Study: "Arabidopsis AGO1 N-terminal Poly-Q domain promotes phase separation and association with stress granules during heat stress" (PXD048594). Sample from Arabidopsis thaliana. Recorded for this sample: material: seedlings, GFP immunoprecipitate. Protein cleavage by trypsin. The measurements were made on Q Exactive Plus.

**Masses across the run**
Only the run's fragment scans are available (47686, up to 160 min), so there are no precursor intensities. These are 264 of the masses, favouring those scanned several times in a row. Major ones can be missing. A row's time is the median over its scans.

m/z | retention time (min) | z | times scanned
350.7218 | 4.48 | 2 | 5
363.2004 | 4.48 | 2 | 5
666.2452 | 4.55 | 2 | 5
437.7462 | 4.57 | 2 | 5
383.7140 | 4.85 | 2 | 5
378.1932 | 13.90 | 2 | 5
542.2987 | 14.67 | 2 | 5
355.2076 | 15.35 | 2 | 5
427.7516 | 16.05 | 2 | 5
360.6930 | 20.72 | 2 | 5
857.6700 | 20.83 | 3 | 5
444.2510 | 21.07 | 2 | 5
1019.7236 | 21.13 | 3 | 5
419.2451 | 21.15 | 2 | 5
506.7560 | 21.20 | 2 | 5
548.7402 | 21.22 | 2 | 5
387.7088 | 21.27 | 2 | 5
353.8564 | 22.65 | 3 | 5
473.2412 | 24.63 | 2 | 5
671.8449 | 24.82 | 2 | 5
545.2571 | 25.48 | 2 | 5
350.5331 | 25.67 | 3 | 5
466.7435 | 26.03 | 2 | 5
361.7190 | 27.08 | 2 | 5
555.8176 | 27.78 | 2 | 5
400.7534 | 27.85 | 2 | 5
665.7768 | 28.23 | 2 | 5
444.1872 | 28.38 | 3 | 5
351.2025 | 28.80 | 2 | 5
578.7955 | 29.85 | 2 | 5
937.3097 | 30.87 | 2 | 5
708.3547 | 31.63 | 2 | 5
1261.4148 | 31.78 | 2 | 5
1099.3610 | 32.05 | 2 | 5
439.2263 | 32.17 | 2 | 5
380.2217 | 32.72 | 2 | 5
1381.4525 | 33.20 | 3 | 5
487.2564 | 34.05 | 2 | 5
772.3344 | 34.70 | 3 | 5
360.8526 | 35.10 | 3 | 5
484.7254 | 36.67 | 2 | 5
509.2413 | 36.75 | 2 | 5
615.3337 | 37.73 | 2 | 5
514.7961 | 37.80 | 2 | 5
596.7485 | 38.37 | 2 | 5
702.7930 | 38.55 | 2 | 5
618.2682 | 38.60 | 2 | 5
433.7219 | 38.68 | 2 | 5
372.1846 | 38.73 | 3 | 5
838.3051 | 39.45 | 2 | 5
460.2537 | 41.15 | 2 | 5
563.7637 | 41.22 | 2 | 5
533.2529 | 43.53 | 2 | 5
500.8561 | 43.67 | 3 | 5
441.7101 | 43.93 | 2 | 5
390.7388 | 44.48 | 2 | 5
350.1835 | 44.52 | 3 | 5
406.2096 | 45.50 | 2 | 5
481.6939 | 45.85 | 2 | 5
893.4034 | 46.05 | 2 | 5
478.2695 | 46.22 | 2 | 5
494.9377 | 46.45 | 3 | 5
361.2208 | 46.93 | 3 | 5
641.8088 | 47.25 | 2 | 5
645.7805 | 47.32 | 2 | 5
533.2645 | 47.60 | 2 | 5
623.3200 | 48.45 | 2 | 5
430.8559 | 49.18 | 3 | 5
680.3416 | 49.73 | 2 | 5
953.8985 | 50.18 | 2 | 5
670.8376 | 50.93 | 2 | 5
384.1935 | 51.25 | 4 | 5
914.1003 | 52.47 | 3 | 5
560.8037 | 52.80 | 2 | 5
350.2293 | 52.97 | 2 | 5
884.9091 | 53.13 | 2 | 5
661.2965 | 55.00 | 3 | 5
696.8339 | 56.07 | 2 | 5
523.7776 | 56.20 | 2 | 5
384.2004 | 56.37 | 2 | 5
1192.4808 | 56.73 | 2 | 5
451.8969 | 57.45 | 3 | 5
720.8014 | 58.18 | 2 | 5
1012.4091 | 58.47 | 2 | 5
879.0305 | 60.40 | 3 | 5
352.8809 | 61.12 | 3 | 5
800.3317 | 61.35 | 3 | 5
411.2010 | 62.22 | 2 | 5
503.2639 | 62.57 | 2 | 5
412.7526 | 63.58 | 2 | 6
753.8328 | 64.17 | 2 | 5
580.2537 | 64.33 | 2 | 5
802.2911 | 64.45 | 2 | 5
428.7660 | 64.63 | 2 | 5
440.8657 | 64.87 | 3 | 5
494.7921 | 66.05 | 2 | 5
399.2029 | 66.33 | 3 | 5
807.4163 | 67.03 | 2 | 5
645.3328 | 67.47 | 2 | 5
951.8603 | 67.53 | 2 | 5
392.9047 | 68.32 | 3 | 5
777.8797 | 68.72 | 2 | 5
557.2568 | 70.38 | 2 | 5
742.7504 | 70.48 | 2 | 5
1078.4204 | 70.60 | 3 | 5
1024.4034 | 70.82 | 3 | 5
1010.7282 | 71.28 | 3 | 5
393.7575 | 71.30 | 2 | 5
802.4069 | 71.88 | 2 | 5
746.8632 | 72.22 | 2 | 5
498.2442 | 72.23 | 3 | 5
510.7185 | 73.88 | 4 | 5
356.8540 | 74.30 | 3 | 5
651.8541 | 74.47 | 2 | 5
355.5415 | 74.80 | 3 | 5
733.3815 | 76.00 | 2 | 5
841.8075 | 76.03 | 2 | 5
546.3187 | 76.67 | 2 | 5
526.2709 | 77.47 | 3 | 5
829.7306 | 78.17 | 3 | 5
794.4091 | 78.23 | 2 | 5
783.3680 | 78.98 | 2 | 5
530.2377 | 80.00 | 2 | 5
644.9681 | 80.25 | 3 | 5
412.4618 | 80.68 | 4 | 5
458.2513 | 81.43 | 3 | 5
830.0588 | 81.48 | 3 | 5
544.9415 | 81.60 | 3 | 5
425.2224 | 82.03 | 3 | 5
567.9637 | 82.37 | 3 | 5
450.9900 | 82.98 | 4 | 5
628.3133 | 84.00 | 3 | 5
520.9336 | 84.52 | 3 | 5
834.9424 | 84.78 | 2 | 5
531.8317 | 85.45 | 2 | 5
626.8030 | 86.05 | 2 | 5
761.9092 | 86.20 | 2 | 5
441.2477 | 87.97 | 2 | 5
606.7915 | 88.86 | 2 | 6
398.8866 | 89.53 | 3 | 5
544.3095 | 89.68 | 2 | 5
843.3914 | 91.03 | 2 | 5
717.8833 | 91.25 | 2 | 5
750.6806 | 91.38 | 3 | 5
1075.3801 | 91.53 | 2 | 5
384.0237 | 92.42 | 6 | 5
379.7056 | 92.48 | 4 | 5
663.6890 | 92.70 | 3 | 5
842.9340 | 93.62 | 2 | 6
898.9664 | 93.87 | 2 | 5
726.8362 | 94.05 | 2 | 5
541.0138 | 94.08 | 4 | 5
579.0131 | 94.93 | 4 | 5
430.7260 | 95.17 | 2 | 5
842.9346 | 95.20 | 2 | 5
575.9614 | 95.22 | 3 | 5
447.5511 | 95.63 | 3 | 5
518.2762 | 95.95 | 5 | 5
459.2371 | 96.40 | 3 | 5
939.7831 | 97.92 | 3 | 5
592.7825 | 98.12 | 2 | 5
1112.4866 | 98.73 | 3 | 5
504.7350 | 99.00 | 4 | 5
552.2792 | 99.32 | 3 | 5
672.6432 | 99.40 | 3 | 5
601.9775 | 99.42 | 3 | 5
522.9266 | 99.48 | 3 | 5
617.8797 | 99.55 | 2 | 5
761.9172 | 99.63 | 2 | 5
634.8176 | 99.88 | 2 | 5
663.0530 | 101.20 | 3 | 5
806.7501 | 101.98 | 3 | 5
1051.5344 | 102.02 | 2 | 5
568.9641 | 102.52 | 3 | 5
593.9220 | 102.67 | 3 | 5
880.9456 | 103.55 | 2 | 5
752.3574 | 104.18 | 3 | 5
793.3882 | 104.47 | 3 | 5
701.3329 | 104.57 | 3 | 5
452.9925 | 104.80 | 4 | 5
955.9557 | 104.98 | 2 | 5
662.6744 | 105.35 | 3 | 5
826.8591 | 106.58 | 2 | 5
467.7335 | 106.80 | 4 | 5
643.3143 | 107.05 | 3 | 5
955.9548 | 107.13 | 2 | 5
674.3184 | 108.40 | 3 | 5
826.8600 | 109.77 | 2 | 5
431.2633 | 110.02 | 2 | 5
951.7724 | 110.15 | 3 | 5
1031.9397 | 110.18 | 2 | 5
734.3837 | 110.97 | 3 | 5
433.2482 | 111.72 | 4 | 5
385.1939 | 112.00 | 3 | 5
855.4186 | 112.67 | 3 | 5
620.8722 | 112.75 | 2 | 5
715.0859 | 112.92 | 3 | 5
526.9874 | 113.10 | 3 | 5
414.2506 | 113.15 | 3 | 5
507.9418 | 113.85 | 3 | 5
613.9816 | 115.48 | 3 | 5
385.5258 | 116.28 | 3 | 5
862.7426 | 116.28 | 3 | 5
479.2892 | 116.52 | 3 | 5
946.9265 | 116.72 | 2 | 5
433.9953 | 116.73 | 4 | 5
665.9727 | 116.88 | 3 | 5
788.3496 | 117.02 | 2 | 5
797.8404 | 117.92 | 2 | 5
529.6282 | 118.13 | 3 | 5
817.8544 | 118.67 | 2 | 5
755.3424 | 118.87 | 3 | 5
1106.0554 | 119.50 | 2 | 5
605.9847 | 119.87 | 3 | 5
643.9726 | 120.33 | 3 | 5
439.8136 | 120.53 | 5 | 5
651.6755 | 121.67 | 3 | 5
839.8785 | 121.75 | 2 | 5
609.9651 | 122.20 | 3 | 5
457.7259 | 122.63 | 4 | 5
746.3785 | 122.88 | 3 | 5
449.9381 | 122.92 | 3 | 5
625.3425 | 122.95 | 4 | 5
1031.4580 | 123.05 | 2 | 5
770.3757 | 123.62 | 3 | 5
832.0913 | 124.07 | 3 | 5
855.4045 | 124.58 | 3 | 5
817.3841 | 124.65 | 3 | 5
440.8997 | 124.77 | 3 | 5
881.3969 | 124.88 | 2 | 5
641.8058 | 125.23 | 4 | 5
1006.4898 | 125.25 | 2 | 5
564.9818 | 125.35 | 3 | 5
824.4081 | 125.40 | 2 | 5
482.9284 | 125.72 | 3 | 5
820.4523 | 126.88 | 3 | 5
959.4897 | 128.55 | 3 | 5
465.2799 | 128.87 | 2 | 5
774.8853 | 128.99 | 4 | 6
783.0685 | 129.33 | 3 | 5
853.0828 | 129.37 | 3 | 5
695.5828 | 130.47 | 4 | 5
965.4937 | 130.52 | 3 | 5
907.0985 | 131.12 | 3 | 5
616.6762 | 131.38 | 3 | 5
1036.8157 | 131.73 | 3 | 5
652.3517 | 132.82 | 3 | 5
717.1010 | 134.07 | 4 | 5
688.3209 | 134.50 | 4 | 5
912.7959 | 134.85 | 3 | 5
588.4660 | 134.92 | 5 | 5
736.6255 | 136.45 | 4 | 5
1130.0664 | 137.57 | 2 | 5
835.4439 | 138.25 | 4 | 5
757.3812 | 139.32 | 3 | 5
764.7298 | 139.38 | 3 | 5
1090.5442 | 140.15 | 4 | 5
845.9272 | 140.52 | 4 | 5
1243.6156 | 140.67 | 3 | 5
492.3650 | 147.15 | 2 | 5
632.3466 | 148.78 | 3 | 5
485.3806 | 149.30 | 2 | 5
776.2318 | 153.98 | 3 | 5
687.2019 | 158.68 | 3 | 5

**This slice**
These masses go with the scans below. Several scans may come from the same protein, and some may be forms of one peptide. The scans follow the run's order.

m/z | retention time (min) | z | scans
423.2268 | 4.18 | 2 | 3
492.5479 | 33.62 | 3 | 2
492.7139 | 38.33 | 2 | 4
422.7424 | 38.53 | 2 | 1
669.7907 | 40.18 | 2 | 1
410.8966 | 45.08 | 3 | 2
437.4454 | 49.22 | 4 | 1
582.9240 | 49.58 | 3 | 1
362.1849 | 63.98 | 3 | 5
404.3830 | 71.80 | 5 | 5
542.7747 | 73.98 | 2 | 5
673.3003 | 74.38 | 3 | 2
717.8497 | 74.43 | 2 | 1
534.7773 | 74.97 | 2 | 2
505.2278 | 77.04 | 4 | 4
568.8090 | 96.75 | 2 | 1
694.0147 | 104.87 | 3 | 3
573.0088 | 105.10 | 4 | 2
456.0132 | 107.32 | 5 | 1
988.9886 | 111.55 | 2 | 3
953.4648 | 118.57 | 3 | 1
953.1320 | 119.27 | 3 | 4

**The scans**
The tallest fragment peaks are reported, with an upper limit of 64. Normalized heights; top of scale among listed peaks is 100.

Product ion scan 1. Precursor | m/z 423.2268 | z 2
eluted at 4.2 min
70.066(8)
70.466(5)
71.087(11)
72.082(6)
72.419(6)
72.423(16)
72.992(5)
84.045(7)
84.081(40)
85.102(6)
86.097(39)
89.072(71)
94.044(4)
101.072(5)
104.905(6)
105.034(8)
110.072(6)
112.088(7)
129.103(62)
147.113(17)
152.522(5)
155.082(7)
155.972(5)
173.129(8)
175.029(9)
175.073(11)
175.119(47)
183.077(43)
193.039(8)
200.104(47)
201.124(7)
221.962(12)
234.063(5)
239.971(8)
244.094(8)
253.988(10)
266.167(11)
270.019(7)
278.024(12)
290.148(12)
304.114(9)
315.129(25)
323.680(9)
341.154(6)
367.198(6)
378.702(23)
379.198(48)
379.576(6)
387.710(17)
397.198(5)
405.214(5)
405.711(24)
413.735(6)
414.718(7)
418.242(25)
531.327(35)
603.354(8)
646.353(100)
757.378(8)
Top hit: AQDLKDR, 99%
Protein: Oleosin 18.5 kDa (At4g25140, P29525)
Fragment ions:
- 175.119: y(1)
- 290.148: y(2)
- 418.242: y(3)
- 531.327: y(4)
- 266.167: y(4)++
- 646.353: y(5)
- 323.680: y(5)++
- 387.710: y(6)++
- 200.104: b(2)
- 315.129: b(3)
- 757.378: y(6)-NH3
- 378.702: y(6)-H2O++
- 379.198: y(6)-NH3++
- 183.077: b(2)-NH3
- 414.718: parent-NH3++
- 244.094: QD internal
- 84.045: immonium Q-NH3
- 84.081: immonium K-NH3
- 86.097: immonium L/I
- 101.072: immonium Q
- 112.088: immonium R-NH3

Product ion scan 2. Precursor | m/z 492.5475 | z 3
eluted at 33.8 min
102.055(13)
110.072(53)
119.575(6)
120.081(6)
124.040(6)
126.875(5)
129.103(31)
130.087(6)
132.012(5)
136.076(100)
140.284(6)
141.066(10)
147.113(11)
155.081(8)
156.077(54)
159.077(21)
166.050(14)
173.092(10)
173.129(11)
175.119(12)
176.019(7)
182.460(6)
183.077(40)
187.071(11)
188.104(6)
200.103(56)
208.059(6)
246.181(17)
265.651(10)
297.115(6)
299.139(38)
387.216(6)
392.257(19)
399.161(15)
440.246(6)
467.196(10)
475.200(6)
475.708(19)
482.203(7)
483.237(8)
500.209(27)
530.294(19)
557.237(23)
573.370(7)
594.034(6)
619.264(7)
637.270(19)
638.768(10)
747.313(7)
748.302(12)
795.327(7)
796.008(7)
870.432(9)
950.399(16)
Top hit: AQYYGQQHTGGEH, 99%
Protein: Oleosin 18.5 kDa (At4g25140, P29525)
Fragment ions:
- 156.077: y(1)
- 399.161: y(4)
- 500.209: y(5)
- 637.270: y(6)
- 950.399: y(9)
- 475.708: y(9)++
- 557.237: y(10)++
- 638.768: y(11)++
- 200.103: b(2)
- 482.203: y(5)-H2O
- 619.264: y(6)-H2O
- 747.313: y(7)-H2O
- 748.302: y(7)-NH3
- 467.196: y(9)-NH3++
- 183.077: b(2)-NH3
- 141.066: TG-H2O internal
- 159.077: TG internal
- 187.071: GE internal
- 102.055: immonium E
- 110.072: immonium H
- 136.076: immonium Y

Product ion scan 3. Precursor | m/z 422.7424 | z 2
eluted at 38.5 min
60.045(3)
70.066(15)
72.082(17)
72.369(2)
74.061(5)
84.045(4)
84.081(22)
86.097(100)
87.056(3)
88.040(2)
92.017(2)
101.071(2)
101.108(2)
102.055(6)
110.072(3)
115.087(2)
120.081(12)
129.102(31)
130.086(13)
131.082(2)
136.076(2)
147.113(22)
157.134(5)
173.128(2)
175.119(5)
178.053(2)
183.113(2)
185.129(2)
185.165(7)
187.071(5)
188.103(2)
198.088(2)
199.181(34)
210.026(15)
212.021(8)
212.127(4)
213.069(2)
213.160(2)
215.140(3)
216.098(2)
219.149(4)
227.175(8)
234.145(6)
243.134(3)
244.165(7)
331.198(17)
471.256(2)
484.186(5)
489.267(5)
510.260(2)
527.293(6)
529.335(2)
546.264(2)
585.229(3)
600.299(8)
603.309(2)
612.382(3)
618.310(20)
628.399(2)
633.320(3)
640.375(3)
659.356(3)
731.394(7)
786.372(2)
Top hit: LLEGTPSK, 99%
Protein: Probable nucleolar protein 5-1 (NOP5-1, O04658)
Fragment ions:
- 147.113: y(1)
- 234.145: y(2)
- 331.198: y(3)
- 489.267: y(5)
- 618.310: y(6)
- 731.394: y(7)
- 227.175: b(2)
- 129.102: y(1)-H2O
- 130.086: y(1)-NH3
- 471.256: y(5)-H2O
- 600.299: y(6)-H2O
- 199.181: a(2)
- 187.071: EG internal
- 215.140: LE-CO internal
- 243.134: LE internal
- 60.045: immonium S
- 70.066: immonium P
- 74.061: immonium T
- 84.045: immonium E-H2O
- 84.081: immonium K-NH3
- 86.097: immonium L/I
- 101.108: immonium K
- 102.055: immonium E

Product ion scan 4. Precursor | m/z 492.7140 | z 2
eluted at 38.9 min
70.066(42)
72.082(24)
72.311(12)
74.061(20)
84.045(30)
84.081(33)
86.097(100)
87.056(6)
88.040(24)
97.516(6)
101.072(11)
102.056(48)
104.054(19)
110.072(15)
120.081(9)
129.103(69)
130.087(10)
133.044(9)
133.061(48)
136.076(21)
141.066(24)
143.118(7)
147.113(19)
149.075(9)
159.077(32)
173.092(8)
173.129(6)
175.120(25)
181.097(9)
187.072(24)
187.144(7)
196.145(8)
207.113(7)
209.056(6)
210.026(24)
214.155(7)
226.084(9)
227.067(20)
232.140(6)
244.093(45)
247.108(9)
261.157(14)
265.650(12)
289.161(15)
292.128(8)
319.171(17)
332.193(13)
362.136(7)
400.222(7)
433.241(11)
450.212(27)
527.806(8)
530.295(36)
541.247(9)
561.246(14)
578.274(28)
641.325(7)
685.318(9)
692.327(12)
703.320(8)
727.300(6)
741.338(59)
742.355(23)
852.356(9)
Top hit: DQYQMSGR, 99%
Protein: Oleosin 18.5 kDa (At4g25140, P29525)
Fragment ions:
- 175.120: y(1)
- 232.140: y(2)
- 319.171: y(3)
- 450.212: y(4)
- 578.274: y(5)
- 741.338: y(6)
- 244.093: b(2)
- 561.246: y(5)-NH3
- 852.356: y(7)-NH3
- 226.084: b(2)-H2O
- 227.067: b(2)-NH3
- 88.040: a(1)
- 84.045: immonium Q-NH3
- 101.072: immonium Q
- 104.054: immonium M
- 136.076: immonium Y

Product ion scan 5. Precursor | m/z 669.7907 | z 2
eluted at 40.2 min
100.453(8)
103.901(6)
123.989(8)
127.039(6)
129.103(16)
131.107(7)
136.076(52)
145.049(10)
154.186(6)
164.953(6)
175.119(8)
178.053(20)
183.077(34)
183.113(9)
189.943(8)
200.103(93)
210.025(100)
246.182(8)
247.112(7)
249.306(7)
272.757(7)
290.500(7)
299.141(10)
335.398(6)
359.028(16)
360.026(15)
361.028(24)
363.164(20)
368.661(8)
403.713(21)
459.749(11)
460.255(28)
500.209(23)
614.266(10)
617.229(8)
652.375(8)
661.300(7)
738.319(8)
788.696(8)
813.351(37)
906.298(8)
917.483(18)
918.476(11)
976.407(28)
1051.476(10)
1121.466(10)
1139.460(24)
Against scan 2, this peptide measures about 137.05 Da lighter. Shared peaks include scan 2's b(2). Shifted by that mass: that scan's y(6) to 500.209 (y(5) here), y(9) to 813.351 (y(8) here).
Top hit: AQYYGQQHTGGE, 80%
Protein: Oleosin 18.5 kDa (At4g25140, P29525), if the peptide is right
Fragment ions:
- 500.209: y(5)
- 813.351: y(8)
- 976.407: y(9)
- 1139.460: y(10)
- 200.103: b(2)
- 363.164: b(3)
- 738.319: y(7)-H2O
- 1121.466: y(10)-H2O
- 183.077: b(2)-NH3
- 136.076: immonium Y

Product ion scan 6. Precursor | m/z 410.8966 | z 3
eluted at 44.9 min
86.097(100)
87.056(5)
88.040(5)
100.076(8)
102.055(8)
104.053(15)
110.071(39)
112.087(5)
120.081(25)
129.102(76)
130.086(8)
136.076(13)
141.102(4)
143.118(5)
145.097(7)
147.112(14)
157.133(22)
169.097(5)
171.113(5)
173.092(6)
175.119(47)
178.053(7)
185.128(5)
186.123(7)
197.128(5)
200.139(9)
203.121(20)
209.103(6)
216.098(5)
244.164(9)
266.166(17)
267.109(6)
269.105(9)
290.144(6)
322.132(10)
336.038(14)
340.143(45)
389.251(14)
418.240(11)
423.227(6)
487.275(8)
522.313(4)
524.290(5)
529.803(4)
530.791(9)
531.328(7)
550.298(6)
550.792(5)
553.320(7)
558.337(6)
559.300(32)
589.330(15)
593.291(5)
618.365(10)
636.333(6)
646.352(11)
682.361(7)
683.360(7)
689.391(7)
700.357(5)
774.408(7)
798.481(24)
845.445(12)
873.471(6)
Against scan 1, this peptide measures about 385.23 Da heavier. Shared peaks include scan 1's y(1), y(2), y(3), y(4), y(4)++ and y(5). Shifted by that mass: scan 1's b(3) to 700.357 (b(7) here).
Top hit: LGSKAQDLKDR, 99%
Protein: Oleosin 18.5 kDa (At4g25140, P29525)
Fragment ions:
- 175.119: y(1)
- 290.144: y(2)
- 418.240: y(3)
- 531.328: y(4)
- 266.166: y(4)++
- 646.352: y(5)
- 774.408: y(6)
- 845.445: y(7)
- 423.227: y(7)++
- 487.275: y(8)++
- 530.791: y(9)++
- 559.300: y(10)++
- 171.113: b(2)
- 700.357: b(7)
- 550.298: y(10)-H2O++
- 550.792: y(10)-NH3++
- 143.118: a(2)
- 86.097: immonium L/I
- 88.040: immonium D
- 112.087: immonium R-NH3

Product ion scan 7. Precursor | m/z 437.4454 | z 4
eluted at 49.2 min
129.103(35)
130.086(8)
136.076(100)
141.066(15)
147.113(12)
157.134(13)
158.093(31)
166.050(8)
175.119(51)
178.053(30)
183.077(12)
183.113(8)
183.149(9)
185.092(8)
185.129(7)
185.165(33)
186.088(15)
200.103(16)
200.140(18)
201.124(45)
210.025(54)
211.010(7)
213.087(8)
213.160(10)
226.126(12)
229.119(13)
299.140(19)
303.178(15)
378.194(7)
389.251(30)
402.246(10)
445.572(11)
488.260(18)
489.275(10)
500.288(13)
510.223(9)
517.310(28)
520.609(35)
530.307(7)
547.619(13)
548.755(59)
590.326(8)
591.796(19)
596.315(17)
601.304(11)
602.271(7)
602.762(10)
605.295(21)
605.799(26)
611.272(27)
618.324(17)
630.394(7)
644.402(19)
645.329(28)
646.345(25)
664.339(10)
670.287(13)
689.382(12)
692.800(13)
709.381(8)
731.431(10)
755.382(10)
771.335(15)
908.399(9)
Relative to scan 2, the neutral mass is about 271.13 Da heavier. Shared peaks include that scan's b(2). Moved by the same mass, divided by the ion's charge: scan 2's y(4) to 670.287 (y(6) here), y(5) to 771.335 (y(7) here), y(6) to 908.399 (y(8) here), y(9)++ to 611.272 (y(11)++ here), y(10)++ to 692.800 (y(12)++ here).
Top hit: AQYYGQQHTGGEHDR, 99%
Protein: Oleosin 18.5 kDa (At4g25140, P29525)
Fragment ions:
- 175.119: y(1)
- 186.088: y(4)+++
- 670.287: y(6)
- 771.335: y(7)
- 908.399: y(8)
- 611.272: y(11)++
- 692.800: y(12)++
- 200.103: b(2)
- 158.093: y(1)-NH3
- 510.223: y(9)-NH3++
- 602.271: y(11)-H2O++
- 602.762: y(11)-NH3++
- 183.077: b(2)-NH3
- 136.076: immonium Y

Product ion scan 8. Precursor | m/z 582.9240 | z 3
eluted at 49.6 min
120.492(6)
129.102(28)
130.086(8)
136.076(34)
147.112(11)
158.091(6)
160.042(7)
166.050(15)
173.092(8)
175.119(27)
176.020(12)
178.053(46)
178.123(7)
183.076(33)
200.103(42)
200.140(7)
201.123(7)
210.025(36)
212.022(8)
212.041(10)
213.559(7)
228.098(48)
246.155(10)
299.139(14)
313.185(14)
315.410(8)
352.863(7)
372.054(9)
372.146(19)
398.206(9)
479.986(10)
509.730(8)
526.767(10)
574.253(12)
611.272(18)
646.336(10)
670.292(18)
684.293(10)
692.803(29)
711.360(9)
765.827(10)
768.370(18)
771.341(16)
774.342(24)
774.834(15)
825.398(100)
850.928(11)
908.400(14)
Same neutral mass as scan 7, at another charge and at about the same time. Shared peaks include scan 7's b(2), y(1), y(6), y(7), y(8), y(11)++ and y(12)++.
Top hit: AQYYGQQHTGGEHDR, 99%
Protein: Oleosin 18.5 kDa (At4g25140, P29525)
Fragment ions:
- 175.119: y(1)
- 670.292: y(6)
- 771.341: y(7)
- 908.400: y(8)
- 611.272: y(11)++
- 692.803: y(12)++
- 774.342: y(13)++
- 200.103: b(2)
- 158.091: y(1)-NH3
- 509.730: y(9)-H2O++
- 574.253: y(10)-NH3++
- 684.293: y(12)-NH3++
- 765.827: y(13)-NH3++
- 183.076: b(2)-NH3
- 136.076: immonium Y

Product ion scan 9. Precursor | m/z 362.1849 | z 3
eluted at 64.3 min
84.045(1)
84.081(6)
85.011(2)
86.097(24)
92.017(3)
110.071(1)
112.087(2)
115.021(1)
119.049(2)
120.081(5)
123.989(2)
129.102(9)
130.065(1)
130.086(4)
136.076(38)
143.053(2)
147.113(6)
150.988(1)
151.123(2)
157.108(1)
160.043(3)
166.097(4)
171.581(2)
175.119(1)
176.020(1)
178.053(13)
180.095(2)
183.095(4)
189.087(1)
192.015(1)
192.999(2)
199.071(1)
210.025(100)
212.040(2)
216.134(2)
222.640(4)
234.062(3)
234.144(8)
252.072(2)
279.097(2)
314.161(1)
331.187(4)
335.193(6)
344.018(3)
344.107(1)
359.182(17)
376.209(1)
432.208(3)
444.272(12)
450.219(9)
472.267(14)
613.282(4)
Top hit: RW[+15.9949]IYDTSK, 75%
Fragment ions:
- 147.113: y(1)
- 234.144: y(2)
- 335.193: y(3)
- 450.219: y(4)
- 613.282: y(5)
- 359.182: b(2)
- 180.095: b(2)++
- 472.267: b(3)
- 129.102: y(1)-H2O
- 130.086: y(1)-NH3
- 216.134: y(2)-H2O
- 432.208: y(4)-H2O
- 171.581: b(2)-NH3++
- 331.187: a(2)
- 444.272: a(3)
- 189.087: TS internal
- 279.097: YD internal
- 84.081: immonium K-NH3
- 86.097: immonium L/I
- 112.087: immonium R-NH3
- 136.076: immonium Y

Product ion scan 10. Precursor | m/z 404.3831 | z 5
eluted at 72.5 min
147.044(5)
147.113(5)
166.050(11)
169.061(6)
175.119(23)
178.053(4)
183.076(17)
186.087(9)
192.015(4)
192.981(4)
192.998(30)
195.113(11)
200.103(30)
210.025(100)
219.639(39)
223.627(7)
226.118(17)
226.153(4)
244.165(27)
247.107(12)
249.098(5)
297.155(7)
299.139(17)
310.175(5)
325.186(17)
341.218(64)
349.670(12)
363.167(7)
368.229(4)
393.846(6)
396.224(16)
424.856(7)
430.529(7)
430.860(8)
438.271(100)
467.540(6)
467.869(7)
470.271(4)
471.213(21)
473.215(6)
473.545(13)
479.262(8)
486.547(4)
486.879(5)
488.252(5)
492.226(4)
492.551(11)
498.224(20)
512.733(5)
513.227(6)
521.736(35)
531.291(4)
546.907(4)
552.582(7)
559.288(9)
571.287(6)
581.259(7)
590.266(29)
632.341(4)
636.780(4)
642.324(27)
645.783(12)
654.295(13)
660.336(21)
Top hit: AQYYGQQHTGGEHDRDR, 99%
Protein: Oleosin 18.5 kDa (At4g25140, P29525)
Fragment ions:
- 175.119: y(1)
- 223.627: y(3)++
- 349.670: y(5)++
- 471.213: y(8)++
- 521.736: y(9)++
- 590.266: y(10)++
- 393.846: y(10)+++
- 654.295: y(11)++
- 498.224: y(13)+++
- 552.582: y(14)+++
- 200.103: b(2)
- 363.167: b(3)
- 486.547: b(13)+++
- 512.733: y(9)-H2O++
- 513.227: y(9)-NH3++
- 581.259: y(10)-H2O++
- 645.783: y(11)-NH3++
- 183.076: b(2)-NH3
- 486.879: b(13)+++ iso1

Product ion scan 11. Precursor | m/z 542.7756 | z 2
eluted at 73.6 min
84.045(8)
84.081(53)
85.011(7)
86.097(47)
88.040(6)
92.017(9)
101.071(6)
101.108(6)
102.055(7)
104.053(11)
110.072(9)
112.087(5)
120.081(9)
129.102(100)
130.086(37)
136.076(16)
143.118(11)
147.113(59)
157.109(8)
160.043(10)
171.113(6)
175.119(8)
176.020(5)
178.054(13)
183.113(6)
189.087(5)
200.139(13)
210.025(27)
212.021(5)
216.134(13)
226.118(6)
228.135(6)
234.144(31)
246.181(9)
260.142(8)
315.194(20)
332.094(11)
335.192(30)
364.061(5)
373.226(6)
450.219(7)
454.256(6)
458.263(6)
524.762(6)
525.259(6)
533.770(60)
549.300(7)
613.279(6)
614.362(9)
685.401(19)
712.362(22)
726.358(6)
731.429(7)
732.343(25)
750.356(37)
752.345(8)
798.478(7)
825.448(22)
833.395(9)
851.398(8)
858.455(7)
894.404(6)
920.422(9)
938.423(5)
Top hit: RW[+15.9949]IYDTSK, 75%
Fragment ions:
- 147.113: y(1)
- 234.144: y(2)
- 335.192: y(3)
- 450.219: y(4)
- 613.279: y(5)
- 726.358: y(6)
- 750.356: b(5)
- 851.398: b(6)
- 938.423: b(7)
- 129.102: y(1)-H2O
- 130.086: y(1)-NH3
- 216.134: y(2)-H2O
- 454.256: b(3)-H2O
- 732.343: b(5)-H2O
- 833.395: b(6)-H2O
- 920.422: b(7)-H2O
- 533.770: parent-H2O++
- 189.087: TS internal
- 84.081: immonium K-NH3
- 86.097: immonium L/I
- 88.040: immonium D
- 101.108: immonium K
- 112.087: immonium R-NH3
- 136.076: immonium Y

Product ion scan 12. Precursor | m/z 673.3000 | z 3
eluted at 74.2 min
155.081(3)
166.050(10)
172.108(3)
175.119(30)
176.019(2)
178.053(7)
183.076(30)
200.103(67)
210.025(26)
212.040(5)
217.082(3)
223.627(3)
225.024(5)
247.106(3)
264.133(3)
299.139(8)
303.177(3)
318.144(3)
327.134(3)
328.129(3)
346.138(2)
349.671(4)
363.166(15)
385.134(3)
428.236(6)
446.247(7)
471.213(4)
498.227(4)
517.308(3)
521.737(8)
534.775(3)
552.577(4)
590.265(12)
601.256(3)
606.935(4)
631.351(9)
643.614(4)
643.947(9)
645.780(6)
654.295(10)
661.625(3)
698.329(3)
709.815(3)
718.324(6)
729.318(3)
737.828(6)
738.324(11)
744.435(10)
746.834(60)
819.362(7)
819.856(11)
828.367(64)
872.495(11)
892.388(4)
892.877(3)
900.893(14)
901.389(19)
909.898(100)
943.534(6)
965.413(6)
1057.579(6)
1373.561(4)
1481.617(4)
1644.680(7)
The same neutral mass as scan 10, in a different charge state, but 2 min later. Shared peaks include that scan's y(1), y(3)++, y(5)++, y(8)++, y(9)++, y(10)++, y(11)++ and y(14)+++.
Top hit: AQYYGQQHTGGEHDRDR, 99%
Protein: Oleosin 18.5 kDa (At4g25140, P29525)
Fragment ions:
- 175.119: y(1)
- 446.247: y(3)
- 223.627: y(3)++
- 698.329: y(5)
- 349.671: y(5)++
- 471.213: y(8)++
- 521.737: y(9)++
- 590.265: y(10)++
- 654.295: y(11)++
- 718.324: y(12)++
- 746.834: y(13)++
- 828.367: y(14)++
- 552.577: y(14)+++
- 909.898: y(15)++
- 606.935: y(15)+++
- 200.103: b(2)
- 363.166: b(3)
- 729.318: b(13)++
- 428.236: y(3)-H2O
- 645.780: y(11)-NH3++
- 709.815: y(12)-NH3++
- 737.828: y(13)-H2O++
- 738.324: y(13)-NH3++
- 819.362: y(14)-H2O++
- 819.856: y(14)-NH3++
- 900.893: y(15)-H2O++
- 901.389: y(15)-NH3++
- 965.413: y(16)-NH3++
- 183.076: b(2)-NH3
- 346.138: b(3)-NH3
- 172.108: a(2)
- 299.139: YY-CO internal
- 327.134: YY internal

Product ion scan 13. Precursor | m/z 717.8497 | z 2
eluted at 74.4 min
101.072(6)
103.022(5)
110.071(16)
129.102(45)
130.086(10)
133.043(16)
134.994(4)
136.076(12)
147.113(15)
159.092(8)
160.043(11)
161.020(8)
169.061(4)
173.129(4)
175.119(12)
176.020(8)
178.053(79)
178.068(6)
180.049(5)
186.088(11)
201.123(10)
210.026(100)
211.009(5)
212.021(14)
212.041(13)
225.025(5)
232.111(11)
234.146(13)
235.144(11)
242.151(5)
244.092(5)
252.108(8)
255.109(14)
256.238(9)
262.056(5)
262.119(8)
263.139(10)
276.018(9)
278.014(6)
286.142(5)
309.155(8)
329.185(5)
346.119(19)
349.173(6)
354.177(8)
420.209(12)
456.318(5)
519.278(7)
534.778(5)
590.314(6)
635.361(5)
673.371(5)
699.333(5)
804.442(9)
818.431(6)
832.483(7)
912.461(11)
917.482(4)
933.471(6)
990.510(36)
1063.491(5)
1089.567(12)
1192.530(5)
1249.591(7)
Top hit: ANC[+57.0215]VGETLAVADSK, 99%
Protein: Probable nucleolar protein 5-1 (NOP5-1, O04658)
Fragment ions:
- 147.113: y(1)
- 234.146: y(2)
- 349.173: y(3)
- 420.209: y(4)
- 519.278: y(5)
- 590.314: y(6)
- 804.442: y(8)
- 933.471: y(9)
- 990.510: y(10)
- 1089.567: y(11)
- 1249.591: y(12)
- 186.088: b(2)
- 346.119: b(3)
- 129.102: y(1)-H2O
- 130.086: y(1)-NH3
- 169.061: b(2)-NH3
- 242.151: AVA internal
- 286.142: VGE internal
- 133.043: immonium C(cam)

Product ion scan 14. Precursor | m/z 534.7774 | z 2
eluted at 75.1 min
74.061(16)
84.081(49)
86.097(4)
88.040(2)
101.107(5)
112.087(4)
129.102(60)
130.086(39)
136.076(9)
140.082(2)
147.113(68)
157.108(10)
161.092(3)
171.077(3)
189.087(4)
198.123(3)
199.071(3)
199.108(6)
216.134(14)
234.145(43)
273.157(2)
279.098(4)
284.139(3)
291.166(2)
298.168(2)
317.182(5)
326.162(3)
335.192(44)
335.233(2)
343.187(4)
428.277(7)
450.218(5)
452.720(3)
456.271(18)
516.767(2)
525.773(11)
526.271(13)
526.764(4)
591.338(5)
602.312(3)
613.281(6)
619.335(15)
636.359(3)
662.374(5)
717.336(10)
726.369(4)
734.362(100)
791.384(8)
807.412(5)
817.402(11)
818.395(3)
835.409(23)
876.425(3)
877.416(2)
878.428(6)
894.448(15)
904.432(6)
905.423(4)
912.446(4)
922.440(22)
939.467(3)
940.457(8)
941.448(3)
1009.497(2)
Top hit: RWIYDTSK, 99%
Fragment ions:
- 147.113: y(1)
- 234.145: y(2)
- 335.192: y(3)
- 450.218: y(4)
- 613.281: y(5)
- 726.369: y(6)
- 912.446: y(7)
- 343.187: b(2)
- 456.271: b(3)
- 619.335: b(4)
- 734.362: b(5)
- 835.409: b(6)
- 922.440: b(7)
- 129.102: y(1)-H2O
- 130.086: y(1)-NH3
- 216.134: y(2)-H2O
- 317.182: y(3)-H2O
- 326.162: b(2)-NH3
- 602.312: b(4)-NH3
- 717.336: b(5)-NH3
- 817.402: b(6)-H2O
- 904.432: b(7)-H2O
- 905.423: b(7)-NH3
- 452.720: b(7)-H2O++
- 428.277: a(3)
- 591.338: a(4)
- 807.412: a(6)
- 894.448: a(7)
- 525.773: parent-H2O++
- 161.092: TS-CO internal
- 171.077: TS-H2O internal
- 189.087: TS internal
- 279.098: YD internal
- 74.061: immonium T
- 84.081: immonium K-NH3
- 86.097: immonium L/I
- 88.040: immonium D
- 101.107: immonium K
- 112.087: immonium R-NH3
- 136.076: immonium Y
- 526.271: parent-H2O++ iso1

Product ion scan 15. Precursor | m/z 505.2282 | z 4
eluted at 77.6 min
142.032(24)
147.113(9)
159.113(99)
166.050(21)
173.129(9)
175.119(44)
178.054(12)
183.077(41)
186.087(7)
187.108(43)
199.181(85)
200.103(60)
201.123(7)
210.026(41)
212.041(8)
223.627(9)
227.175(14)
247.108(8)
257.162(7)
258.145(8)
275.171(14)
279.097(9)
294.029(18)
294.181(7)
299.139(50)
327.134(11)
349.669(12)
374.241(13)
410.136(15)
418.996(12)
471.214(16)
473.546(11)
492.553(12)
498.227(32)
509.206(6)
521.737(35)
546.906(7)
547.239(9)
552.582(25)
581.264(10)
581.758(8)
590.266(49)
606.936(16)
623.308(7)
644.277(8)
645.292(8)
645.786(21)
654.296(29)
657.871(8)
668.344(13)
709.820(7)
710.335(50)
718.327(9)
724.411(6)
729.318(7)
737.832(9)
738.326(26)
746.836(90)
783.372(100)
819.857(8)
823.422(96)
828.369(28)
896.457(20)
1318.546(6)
The same neutral mass as scan 10, in a different charge state, but 5 min later. The peaks in common include scan 10's y(3)++, y(5)++, y(8)++, y(9)++, y(10)++, y(11)++, y(13)+++ and y(14)+++.
Top hit: AQYYGQQHTGGEHDRDR, 99%
Protein: Oleosin 18.5 kDa (At4g25140, P29525)
Fragment ions:
- 175.119: y(1)
- 223.627: y(3)++
- 349.669: y(5)++
- 471.214: y(8)++
- 521.737: y(9)++
- 590.266: y(10)++
- 654.296: y(11)++
- 718.327: y(12)++
- 746.836: y(13)++
- 498.227: y(13)+++
- 828.369: y(14)++
- 552.582: y(14)+++
- 606.936: y(15)+++
- 200.103: b(2)
- 729.318: b(13)++
- 581.264: y(10)-H2O++
- 581.758: y(10)-NH3++
- 645.292: y(11)-H2O++
- 645.786: y(11)-NH3++
- 737.832: y(13)-H2O++
- 738.326: y(13)-NH3++
- 819.857: y(14)-NH3++
- 183.077: b(2)-NH3
- 509.206: b(4)-NH3
- 186.087: GQ internal
- 299.139: YY-CO internal
- 327.134: YY internal

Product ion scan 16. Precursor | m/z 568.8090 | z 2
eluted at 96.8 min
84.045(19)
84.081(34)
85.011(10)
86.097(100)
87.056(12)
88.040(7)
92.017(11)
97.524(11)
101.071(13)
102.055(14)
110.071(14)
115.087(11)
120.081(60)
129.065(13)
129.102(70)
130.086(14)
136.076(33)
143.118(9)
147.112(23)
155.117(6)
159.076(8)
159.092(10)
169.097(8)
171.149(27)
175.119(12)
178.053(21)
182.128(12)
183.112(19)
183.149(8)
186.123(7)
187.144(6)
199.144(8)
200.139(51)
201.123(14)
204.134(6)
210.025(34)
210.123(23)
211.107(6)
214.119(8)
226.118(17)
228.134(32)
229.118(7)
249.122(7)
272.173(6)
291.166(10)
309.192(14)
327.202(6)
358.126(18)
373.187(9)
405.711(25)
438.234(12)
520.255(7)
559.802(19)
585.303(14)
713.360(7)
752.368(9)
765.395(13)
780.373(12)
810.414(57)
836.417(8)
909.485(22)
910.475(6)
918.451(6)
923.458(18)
Top hit: QVVPQFFSGK, 99%
Protein: SWI/SNF complex subunit SWI3C (SWI3C, Q9XI07)
Fragment ions:
- 147.112: y(1)
- 204.134: y(2)
- 291.166: y(3)
- 438.234: y(4)
- 585.303: y(5)
- 713.360: y(6)
- 810.414: y(7)
- 405.711: y(7)++
- 909.485: y(8)
- 228.134: b(2)
- 327.202: b(3)
- 129.102: y(1)-H2O
- 130.086: y(1)-NH3
- 186.123: y(2)-H2O
- 210.123: b(2)-H2O
- 211.107: b(2)-NH3
- 309.192: b(3)-H2O
- 101.071: a(1)
- 200.139: a(2)
- 559.802: parent-H2O++
- 373.187: PQF internal
- 520.255: PQFF internal
- 84.045: immonium Q-NH3
- 84.081: immonium K-NH3
- 120.081: immonium F

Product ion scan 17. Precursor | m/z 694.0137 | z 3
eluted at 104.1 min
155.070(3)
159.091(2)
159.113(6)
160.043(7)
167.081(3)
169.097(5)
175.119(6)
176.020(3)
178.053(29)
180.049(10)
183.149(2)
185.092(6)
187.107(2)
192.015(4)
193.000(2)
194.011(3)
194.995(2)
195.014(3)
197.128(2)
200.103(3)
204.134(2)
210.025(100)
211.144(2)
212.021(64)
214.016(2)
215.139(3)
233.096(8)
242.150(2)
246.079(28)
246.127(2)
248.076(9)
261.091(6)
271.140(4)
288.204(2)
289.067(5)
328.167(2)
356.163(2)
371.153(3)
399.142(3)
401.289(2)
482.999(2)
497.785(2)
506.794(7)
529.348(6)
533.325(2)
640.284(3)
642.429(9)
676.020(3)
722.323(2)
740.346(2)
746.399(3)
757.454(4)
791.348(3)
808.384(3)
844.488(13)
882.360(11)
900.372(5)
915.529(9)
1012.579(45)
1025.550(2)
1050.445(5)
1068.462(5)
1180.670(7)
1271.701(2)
Top hit: EMIQTHC[+57.0215]PAPASDIQILR, 99%
Protein: NADH--cytochrome b5 reductase 1 (CBR1, Q9ZNT1)
Fragment ions:
- 175.119: y(1)
- 288.204: y(2)
- 401.289: y(3)
- 529.348: y(4)
- 642.429: y(5)
- 757.454: y(6)
- 844.488: y(7)
- 915.529: y(8)
- 1012.579: y(9)
- 506.794: y(9)++
- 1180.670: y(11)
- 261.091: b(2)
- 740.346: b(6)
- 900.372: b(7)
- 1068.462: b(9)
- 497.785: y(9)-H2O++
- 356.163: b(3)-H2O
- 882.360: b(7)-H2O
- 1050.445: b(9)-H2O
- 233.096: a(2)
- 399.142: THC[+57.0215] internal

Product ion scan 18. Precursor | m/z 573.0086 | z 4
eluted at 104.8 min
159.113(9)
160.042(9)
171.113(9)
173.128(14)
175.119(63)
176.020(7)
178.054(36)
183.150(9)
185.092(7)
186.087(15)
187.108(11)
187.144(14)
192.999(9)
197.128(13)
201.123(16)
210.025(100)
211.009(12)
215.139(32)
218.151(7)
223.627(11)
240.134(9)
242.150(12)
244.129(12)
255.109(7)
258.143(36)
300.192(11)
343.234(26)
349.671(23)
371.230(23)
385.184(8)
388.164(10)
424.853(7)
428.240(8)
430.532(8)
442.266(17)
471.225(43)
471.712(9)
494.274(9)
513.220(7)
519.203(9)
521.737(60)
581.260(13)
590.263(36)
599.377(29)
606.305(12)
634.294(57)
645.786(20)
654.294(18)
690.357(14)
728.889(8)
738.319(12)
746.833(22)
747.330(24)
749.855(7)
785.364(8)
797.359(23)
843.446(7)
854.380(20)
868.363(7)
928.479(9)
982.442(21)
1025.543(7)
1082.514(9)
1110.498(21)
Compared with scan 15, the neutral mass is about 271.12 Da heavier. The peaks in common include that scan's y(1), y(3)++, y(5)++, y(9)++, y(10)++, y(11)++ and y(13)++. Shifted by that mass: that scan's b(2) to 471.225 (b(4) here).
Top hit: DRAQYYGQQHTGGEHDRDR, 99%
Protein: Oleosin 18.5 kDa (At4g25140, P29525)
Fragment ions:
- 175.119: y(1)
- 223.627: y(3)++
- 349.671: y(5)++
- 521.737: y(9)++
- 590.263: y(10)++
- 654.294: y(11)++
- 746.833: y(13)++
- 471.225: b(4)
- 634.294: b(5)
- 797.359: b(6)
- 854.380: b(7)
- 982.442: b(8)
- 1110.498: b(9)
- 428.240: y(3)-H2O
- 513.220: y(9)-NH3++
- 581.260: y(10)-H2O++
- 645.786: y(11)-NH3++
- 738.319: y(13)-NH3++
- 255.109: b(2)-NH3
- 186.087: GQ internal
- 747.330: y(13)++ iso1

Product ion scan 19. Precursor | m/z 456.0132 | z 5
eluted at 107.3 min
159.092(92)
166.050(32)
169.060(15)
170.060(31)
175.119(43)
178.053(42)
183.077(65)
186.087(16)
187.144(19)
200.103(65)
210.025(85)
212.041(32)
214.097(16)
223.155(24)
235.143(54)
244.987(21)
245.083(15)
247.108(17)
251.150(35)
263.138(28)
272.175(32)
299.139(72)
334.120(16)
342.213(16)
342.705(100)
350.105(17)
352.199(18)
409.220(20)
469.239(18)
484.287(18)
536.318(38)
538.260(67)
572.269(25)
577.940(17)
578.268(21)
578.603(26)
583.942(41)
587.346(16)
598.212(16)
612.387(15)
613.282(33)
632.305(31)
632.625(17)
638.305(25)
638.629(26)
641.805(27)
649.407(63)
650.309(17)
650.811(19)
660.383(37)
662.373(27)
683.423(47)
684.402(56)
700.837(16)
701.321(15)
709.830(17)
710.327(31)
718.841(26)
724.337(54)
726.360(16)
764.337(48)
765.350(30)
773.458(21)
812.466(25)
Top hit: AQYYGQQHTGGEHDRDRTR with an M+1 precursor, 90%
Protein: Oleosin 18.5 kDa (At4g25140, P29525)
Fragment ions:
- 175.119: y(1)
- 352.199: y(5)++
- 650.309: y(11)++
- 718.841: y(12)++
- 583.942: y(15)+++
- 200.103: b(2)
- 469.239: y(7)-H2O++
- 641.805: y(11)-NH3++
- 709.830: y(12)-H2O++
- 710.327: y(12)-NH3++
- 183.077: b(2)-NH3
- 650.811: y(11)++ iso1

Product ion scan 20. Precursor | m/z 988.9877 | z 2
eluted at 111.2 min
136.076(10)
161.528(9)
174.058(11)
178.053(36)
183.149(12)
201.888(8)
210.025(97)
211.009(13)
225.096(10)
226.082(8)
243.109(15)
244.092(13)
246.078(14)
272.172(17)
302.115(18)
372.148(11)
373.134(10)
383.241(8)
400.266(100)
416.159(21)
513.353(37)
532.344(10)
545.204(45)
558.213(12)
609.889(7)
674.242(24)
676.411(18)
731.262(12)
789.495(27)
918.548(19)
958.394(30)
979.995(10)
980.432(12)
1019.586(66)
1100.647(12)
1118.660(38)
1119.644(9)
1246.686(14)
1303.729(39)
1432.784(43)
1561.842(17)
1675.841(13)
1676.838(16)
Top hit: [+42.0106]-MQNEEGQVTELYIPRK, 99%
Protein: Small ribosomal subunit protein eS21y (RPS21C, Q3E902)
Fragment ions:
- 400.266: y(3)
- 513.353: y(4)
- 676.411: y(5)
- 789.495: y(6)
- 918.548: y(7)
- 1019.586: y(8)
- 1118.660: y(9)
- 1303.729: y(11)
- 1432.784: y(12)
- 1561.842: y(13)
- 1675.841: y(14)
- 174.058: b(1)
- 302.115: b(2)
- 416.159: b(3)
- 545.204: b(4)
- 674.242: b(5)
- 731.262: b(6)
- 958.394: b(8)
- 383.241: y(3)-NH3
- 1100.647: y(9)-H2O
- 979.995: parent-H2O++
- 226.082: NE-H2O internal
- 243.109: QN internal
- 244.092: NE internal
- 372.148: QNE internal
- 373.134: NEE internal
- 136.076: immonium Y
- 1676.838: y(14) iso1

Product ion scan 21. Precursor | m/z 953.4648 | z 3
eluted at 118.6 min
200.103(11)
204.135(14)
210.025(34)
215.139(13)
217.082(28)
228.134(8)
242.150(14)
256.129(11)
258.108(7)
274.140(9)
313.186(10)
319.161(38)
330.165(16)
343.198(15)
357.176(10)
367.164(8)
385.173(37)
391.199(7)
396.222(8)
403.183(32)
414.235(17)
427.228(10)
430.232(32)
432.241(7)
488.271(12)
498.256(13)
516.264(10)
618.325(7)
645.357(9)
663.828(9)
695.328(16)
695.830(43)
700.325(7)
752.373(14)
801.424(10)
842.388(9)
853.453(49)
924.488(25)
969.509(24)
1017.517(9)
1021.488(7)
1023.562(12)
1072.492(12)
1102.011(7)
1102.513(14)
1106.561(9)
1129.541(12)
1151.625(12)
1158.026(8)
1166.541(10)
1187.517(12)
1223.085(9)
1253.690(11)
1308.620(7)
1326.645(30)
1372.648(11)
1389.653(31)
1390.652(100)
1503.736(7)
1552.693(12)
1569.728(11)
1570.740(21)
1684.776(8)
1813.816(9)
Top hit: TLQALQYVQEN[+0.9840]PDEVC[+57.0215]PAGWKPGEK, 55% or TLQALQYVQENPDEVC[+57.0215]PAGWKPGEK with an M+1 precursor, 15% or TLQALQ[+0.9840]YVQENPDEVC[+57.0215]PAGWKPGEK, 10%
Protein: 2-Cys peroxiredoxin BAS1-like, chloroplastic (At5g06290, Q9C5R8), if the peptide is right
Fragment ions (first sequence):
- 430.232: y(4)
- 801.424: y(7)
- 969.509: y(9)
- 1129.541: y(10)
- 1569.728: y(14)
- 1684.776: y(15)
- 1813.816: y(16)
- 1102.513: y(19)++
- 1166.541: y(20)++
- 1223.085: y(21)++
- 215.139: b(2)
- 343.198: b(3)
- 414.235: b(4)
- 1552.693: y(14)-NH3
- 1158.026: y(20)-NH3++
- 396.222: b(4)-H2O
- 313.186: LQA internal
- 357.176: VQE internal
- 391.199: QYV internal
- 1570.740: y(14) iso1

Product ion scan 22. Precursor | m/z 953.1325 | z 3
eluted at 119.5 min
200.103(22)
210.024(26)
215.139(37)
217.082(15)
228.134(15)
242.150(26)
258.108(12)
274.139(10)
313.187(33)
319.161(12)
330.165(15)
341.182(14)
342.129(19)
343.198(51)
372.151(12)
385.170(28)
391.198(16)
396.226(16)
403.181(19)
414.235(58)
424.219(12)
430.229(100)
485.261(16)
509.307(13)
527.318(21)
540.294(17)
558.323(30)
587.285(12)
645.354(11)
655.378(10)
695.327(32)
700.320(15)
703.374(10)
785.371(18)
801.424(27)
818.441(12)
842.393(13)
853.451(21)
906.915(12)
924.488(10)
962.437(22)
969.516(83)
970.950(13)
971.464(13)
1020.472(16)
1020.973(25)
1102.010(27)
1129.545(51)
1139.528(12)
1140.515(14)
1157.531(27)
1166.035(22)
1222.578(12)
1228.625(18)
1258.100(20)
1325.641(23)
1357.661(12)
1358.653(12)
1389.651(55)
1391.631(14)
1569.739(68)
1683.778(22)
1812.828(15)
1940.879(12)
Top hit: TLQALQYVQENPDEVC[+57.0215]PAGWKPGEK, 99%
Protein: 2-Cys peroxiredoxin BAS1-like, chloroplastic (At5g06290, Q9C5R8)
Fragment ions:
- 430.229: y(4)
- 558.323: y(5)
- 801.424: y(7)
- 969.516: y(9)
- 485.261: y(9)++
- 1129.545: y(10)
- 1228.625: y(11)
- 1357.661: y(12)
- 1569.739: y(14)
- 785.371: y(14)++
- 1683.778: y(15)
- 842.393: y(15)++
- 1812.828: y(16)
- 906.915: y(16)++
- 1940.879: y(17)
- 970.950: y(17)++
- 1020.472: y(18)++
- 1102.010: y(19)++
- 1166.035: y(20)++
- 1222.578: y(21)++
- 1258.100: y(22)++
- 215.139: b(2)
- 343.198: b(3)
- 414.235: b(4)
- 527.318: b(5)
- 655.378: b(6)
- 818.441: b(7)
- 962.437: y(17)-NH3++
- 1157.531: y(20)-NH3++
- 396.226: b(4)-H2O
- 509.307: b(5)-H2O
- 200.103: QA internal
- 228.134: VQ internal
- 242.150: LQ internal
- 258.108: QE internal
- 313.187: LQA internal
- 342.129: PDE internal
- 372.151: QEN internal
- 391.198: QYV internal
- 540.294: PAGWK internal
- 1020.973: y(18)++ iso1
- 1358.653: y(12) iso1

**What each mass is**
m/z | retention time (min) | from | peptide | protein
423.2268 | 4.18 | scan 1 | AQDLKDR | At4g25140
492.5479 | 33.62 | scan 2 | AQYYGQQHTGGEH | At4g25140
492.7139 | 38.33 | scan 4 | DQYQMSGR | At4g25140
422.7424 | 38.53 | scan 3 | LLEGTPSK | NOP5-1
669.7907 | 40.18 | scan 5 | AQYYGQQHTGGE (uncertain) | At4g25140, if the peptide is right
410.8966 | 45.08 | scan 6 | LGSKAQDLKDR | At4g25140
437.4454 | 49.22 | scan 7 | AQYYGQQHTGGEHDR | At4g25140
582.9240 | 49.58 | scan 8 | AQYYGQQHTGGEHDR | At4g25140
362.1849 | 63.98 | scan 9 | RW[+15.9949]IYDTSK (uncertain) | -
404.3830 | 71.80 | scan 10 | AQYYGQQHTGGEHDRDR | At4g25140
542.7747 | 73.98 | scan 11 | RW[+15.9949]IYDTSK (uncertain) | -
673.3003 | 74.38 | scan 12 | AQYYGQQHTGGEHDRDR | At4g25140
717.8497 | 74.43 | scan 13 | ANC[+57.0215]VGETLAVADSK | NOP5-1
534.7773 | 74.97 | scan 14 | RWIYDTSK | -
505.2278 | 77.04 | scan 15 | AQYYGQQHTGGEHDRDR | At4g25140
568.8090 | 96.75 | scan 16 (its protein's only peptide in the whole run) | QVVPQFFSGK | SWI3C (rests on one peptide)
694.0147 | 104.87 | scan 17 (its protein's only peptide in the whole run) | EMIQTHC[+57.0215]PAPASDIQILR | CBR1 (rests on one peptide)
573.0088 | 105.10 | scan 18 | DRAQYYGQQHTGGEHDRDR | At4g25140
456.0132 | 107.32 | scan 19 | AQYYGQQHTGGEHDRDRTR with an M+1 precursor | At4g25140
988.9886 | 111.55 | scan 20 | [+42.0106]-MQNEEGQVTELYIPRK | RPS21C
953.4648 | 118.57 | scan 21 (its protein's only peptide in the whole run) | TLQALQYVQEN[+0.9840]PDEVC[+57.0215]PAGWKPGEK (uncertain) | At5g06290, if the peptide is right (rests on one peptide)
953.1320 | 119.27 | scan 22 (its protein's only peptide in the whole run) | TLQALQYVQENPDEVC[+57.0215]PAGWKPGEK | At5g06290 (rests on one peptide)

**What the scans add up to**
- Scans 1, 2, 4, 6, 7, 8, 10, 12, 15, 18 and 19: 8 peptides of Oleosin 18.5 kDa (At4g25140, P29525). These scans cover residues 26-33 and 138-167 of its 173 residues. Scan 5 may belong here too.
- Scans 3 and 13: 2 peptides of Probable nucleolar protein 5-1 (NOP5-1, O04658). These scans cover residues 63-70 and 78-91 of its 533 residues.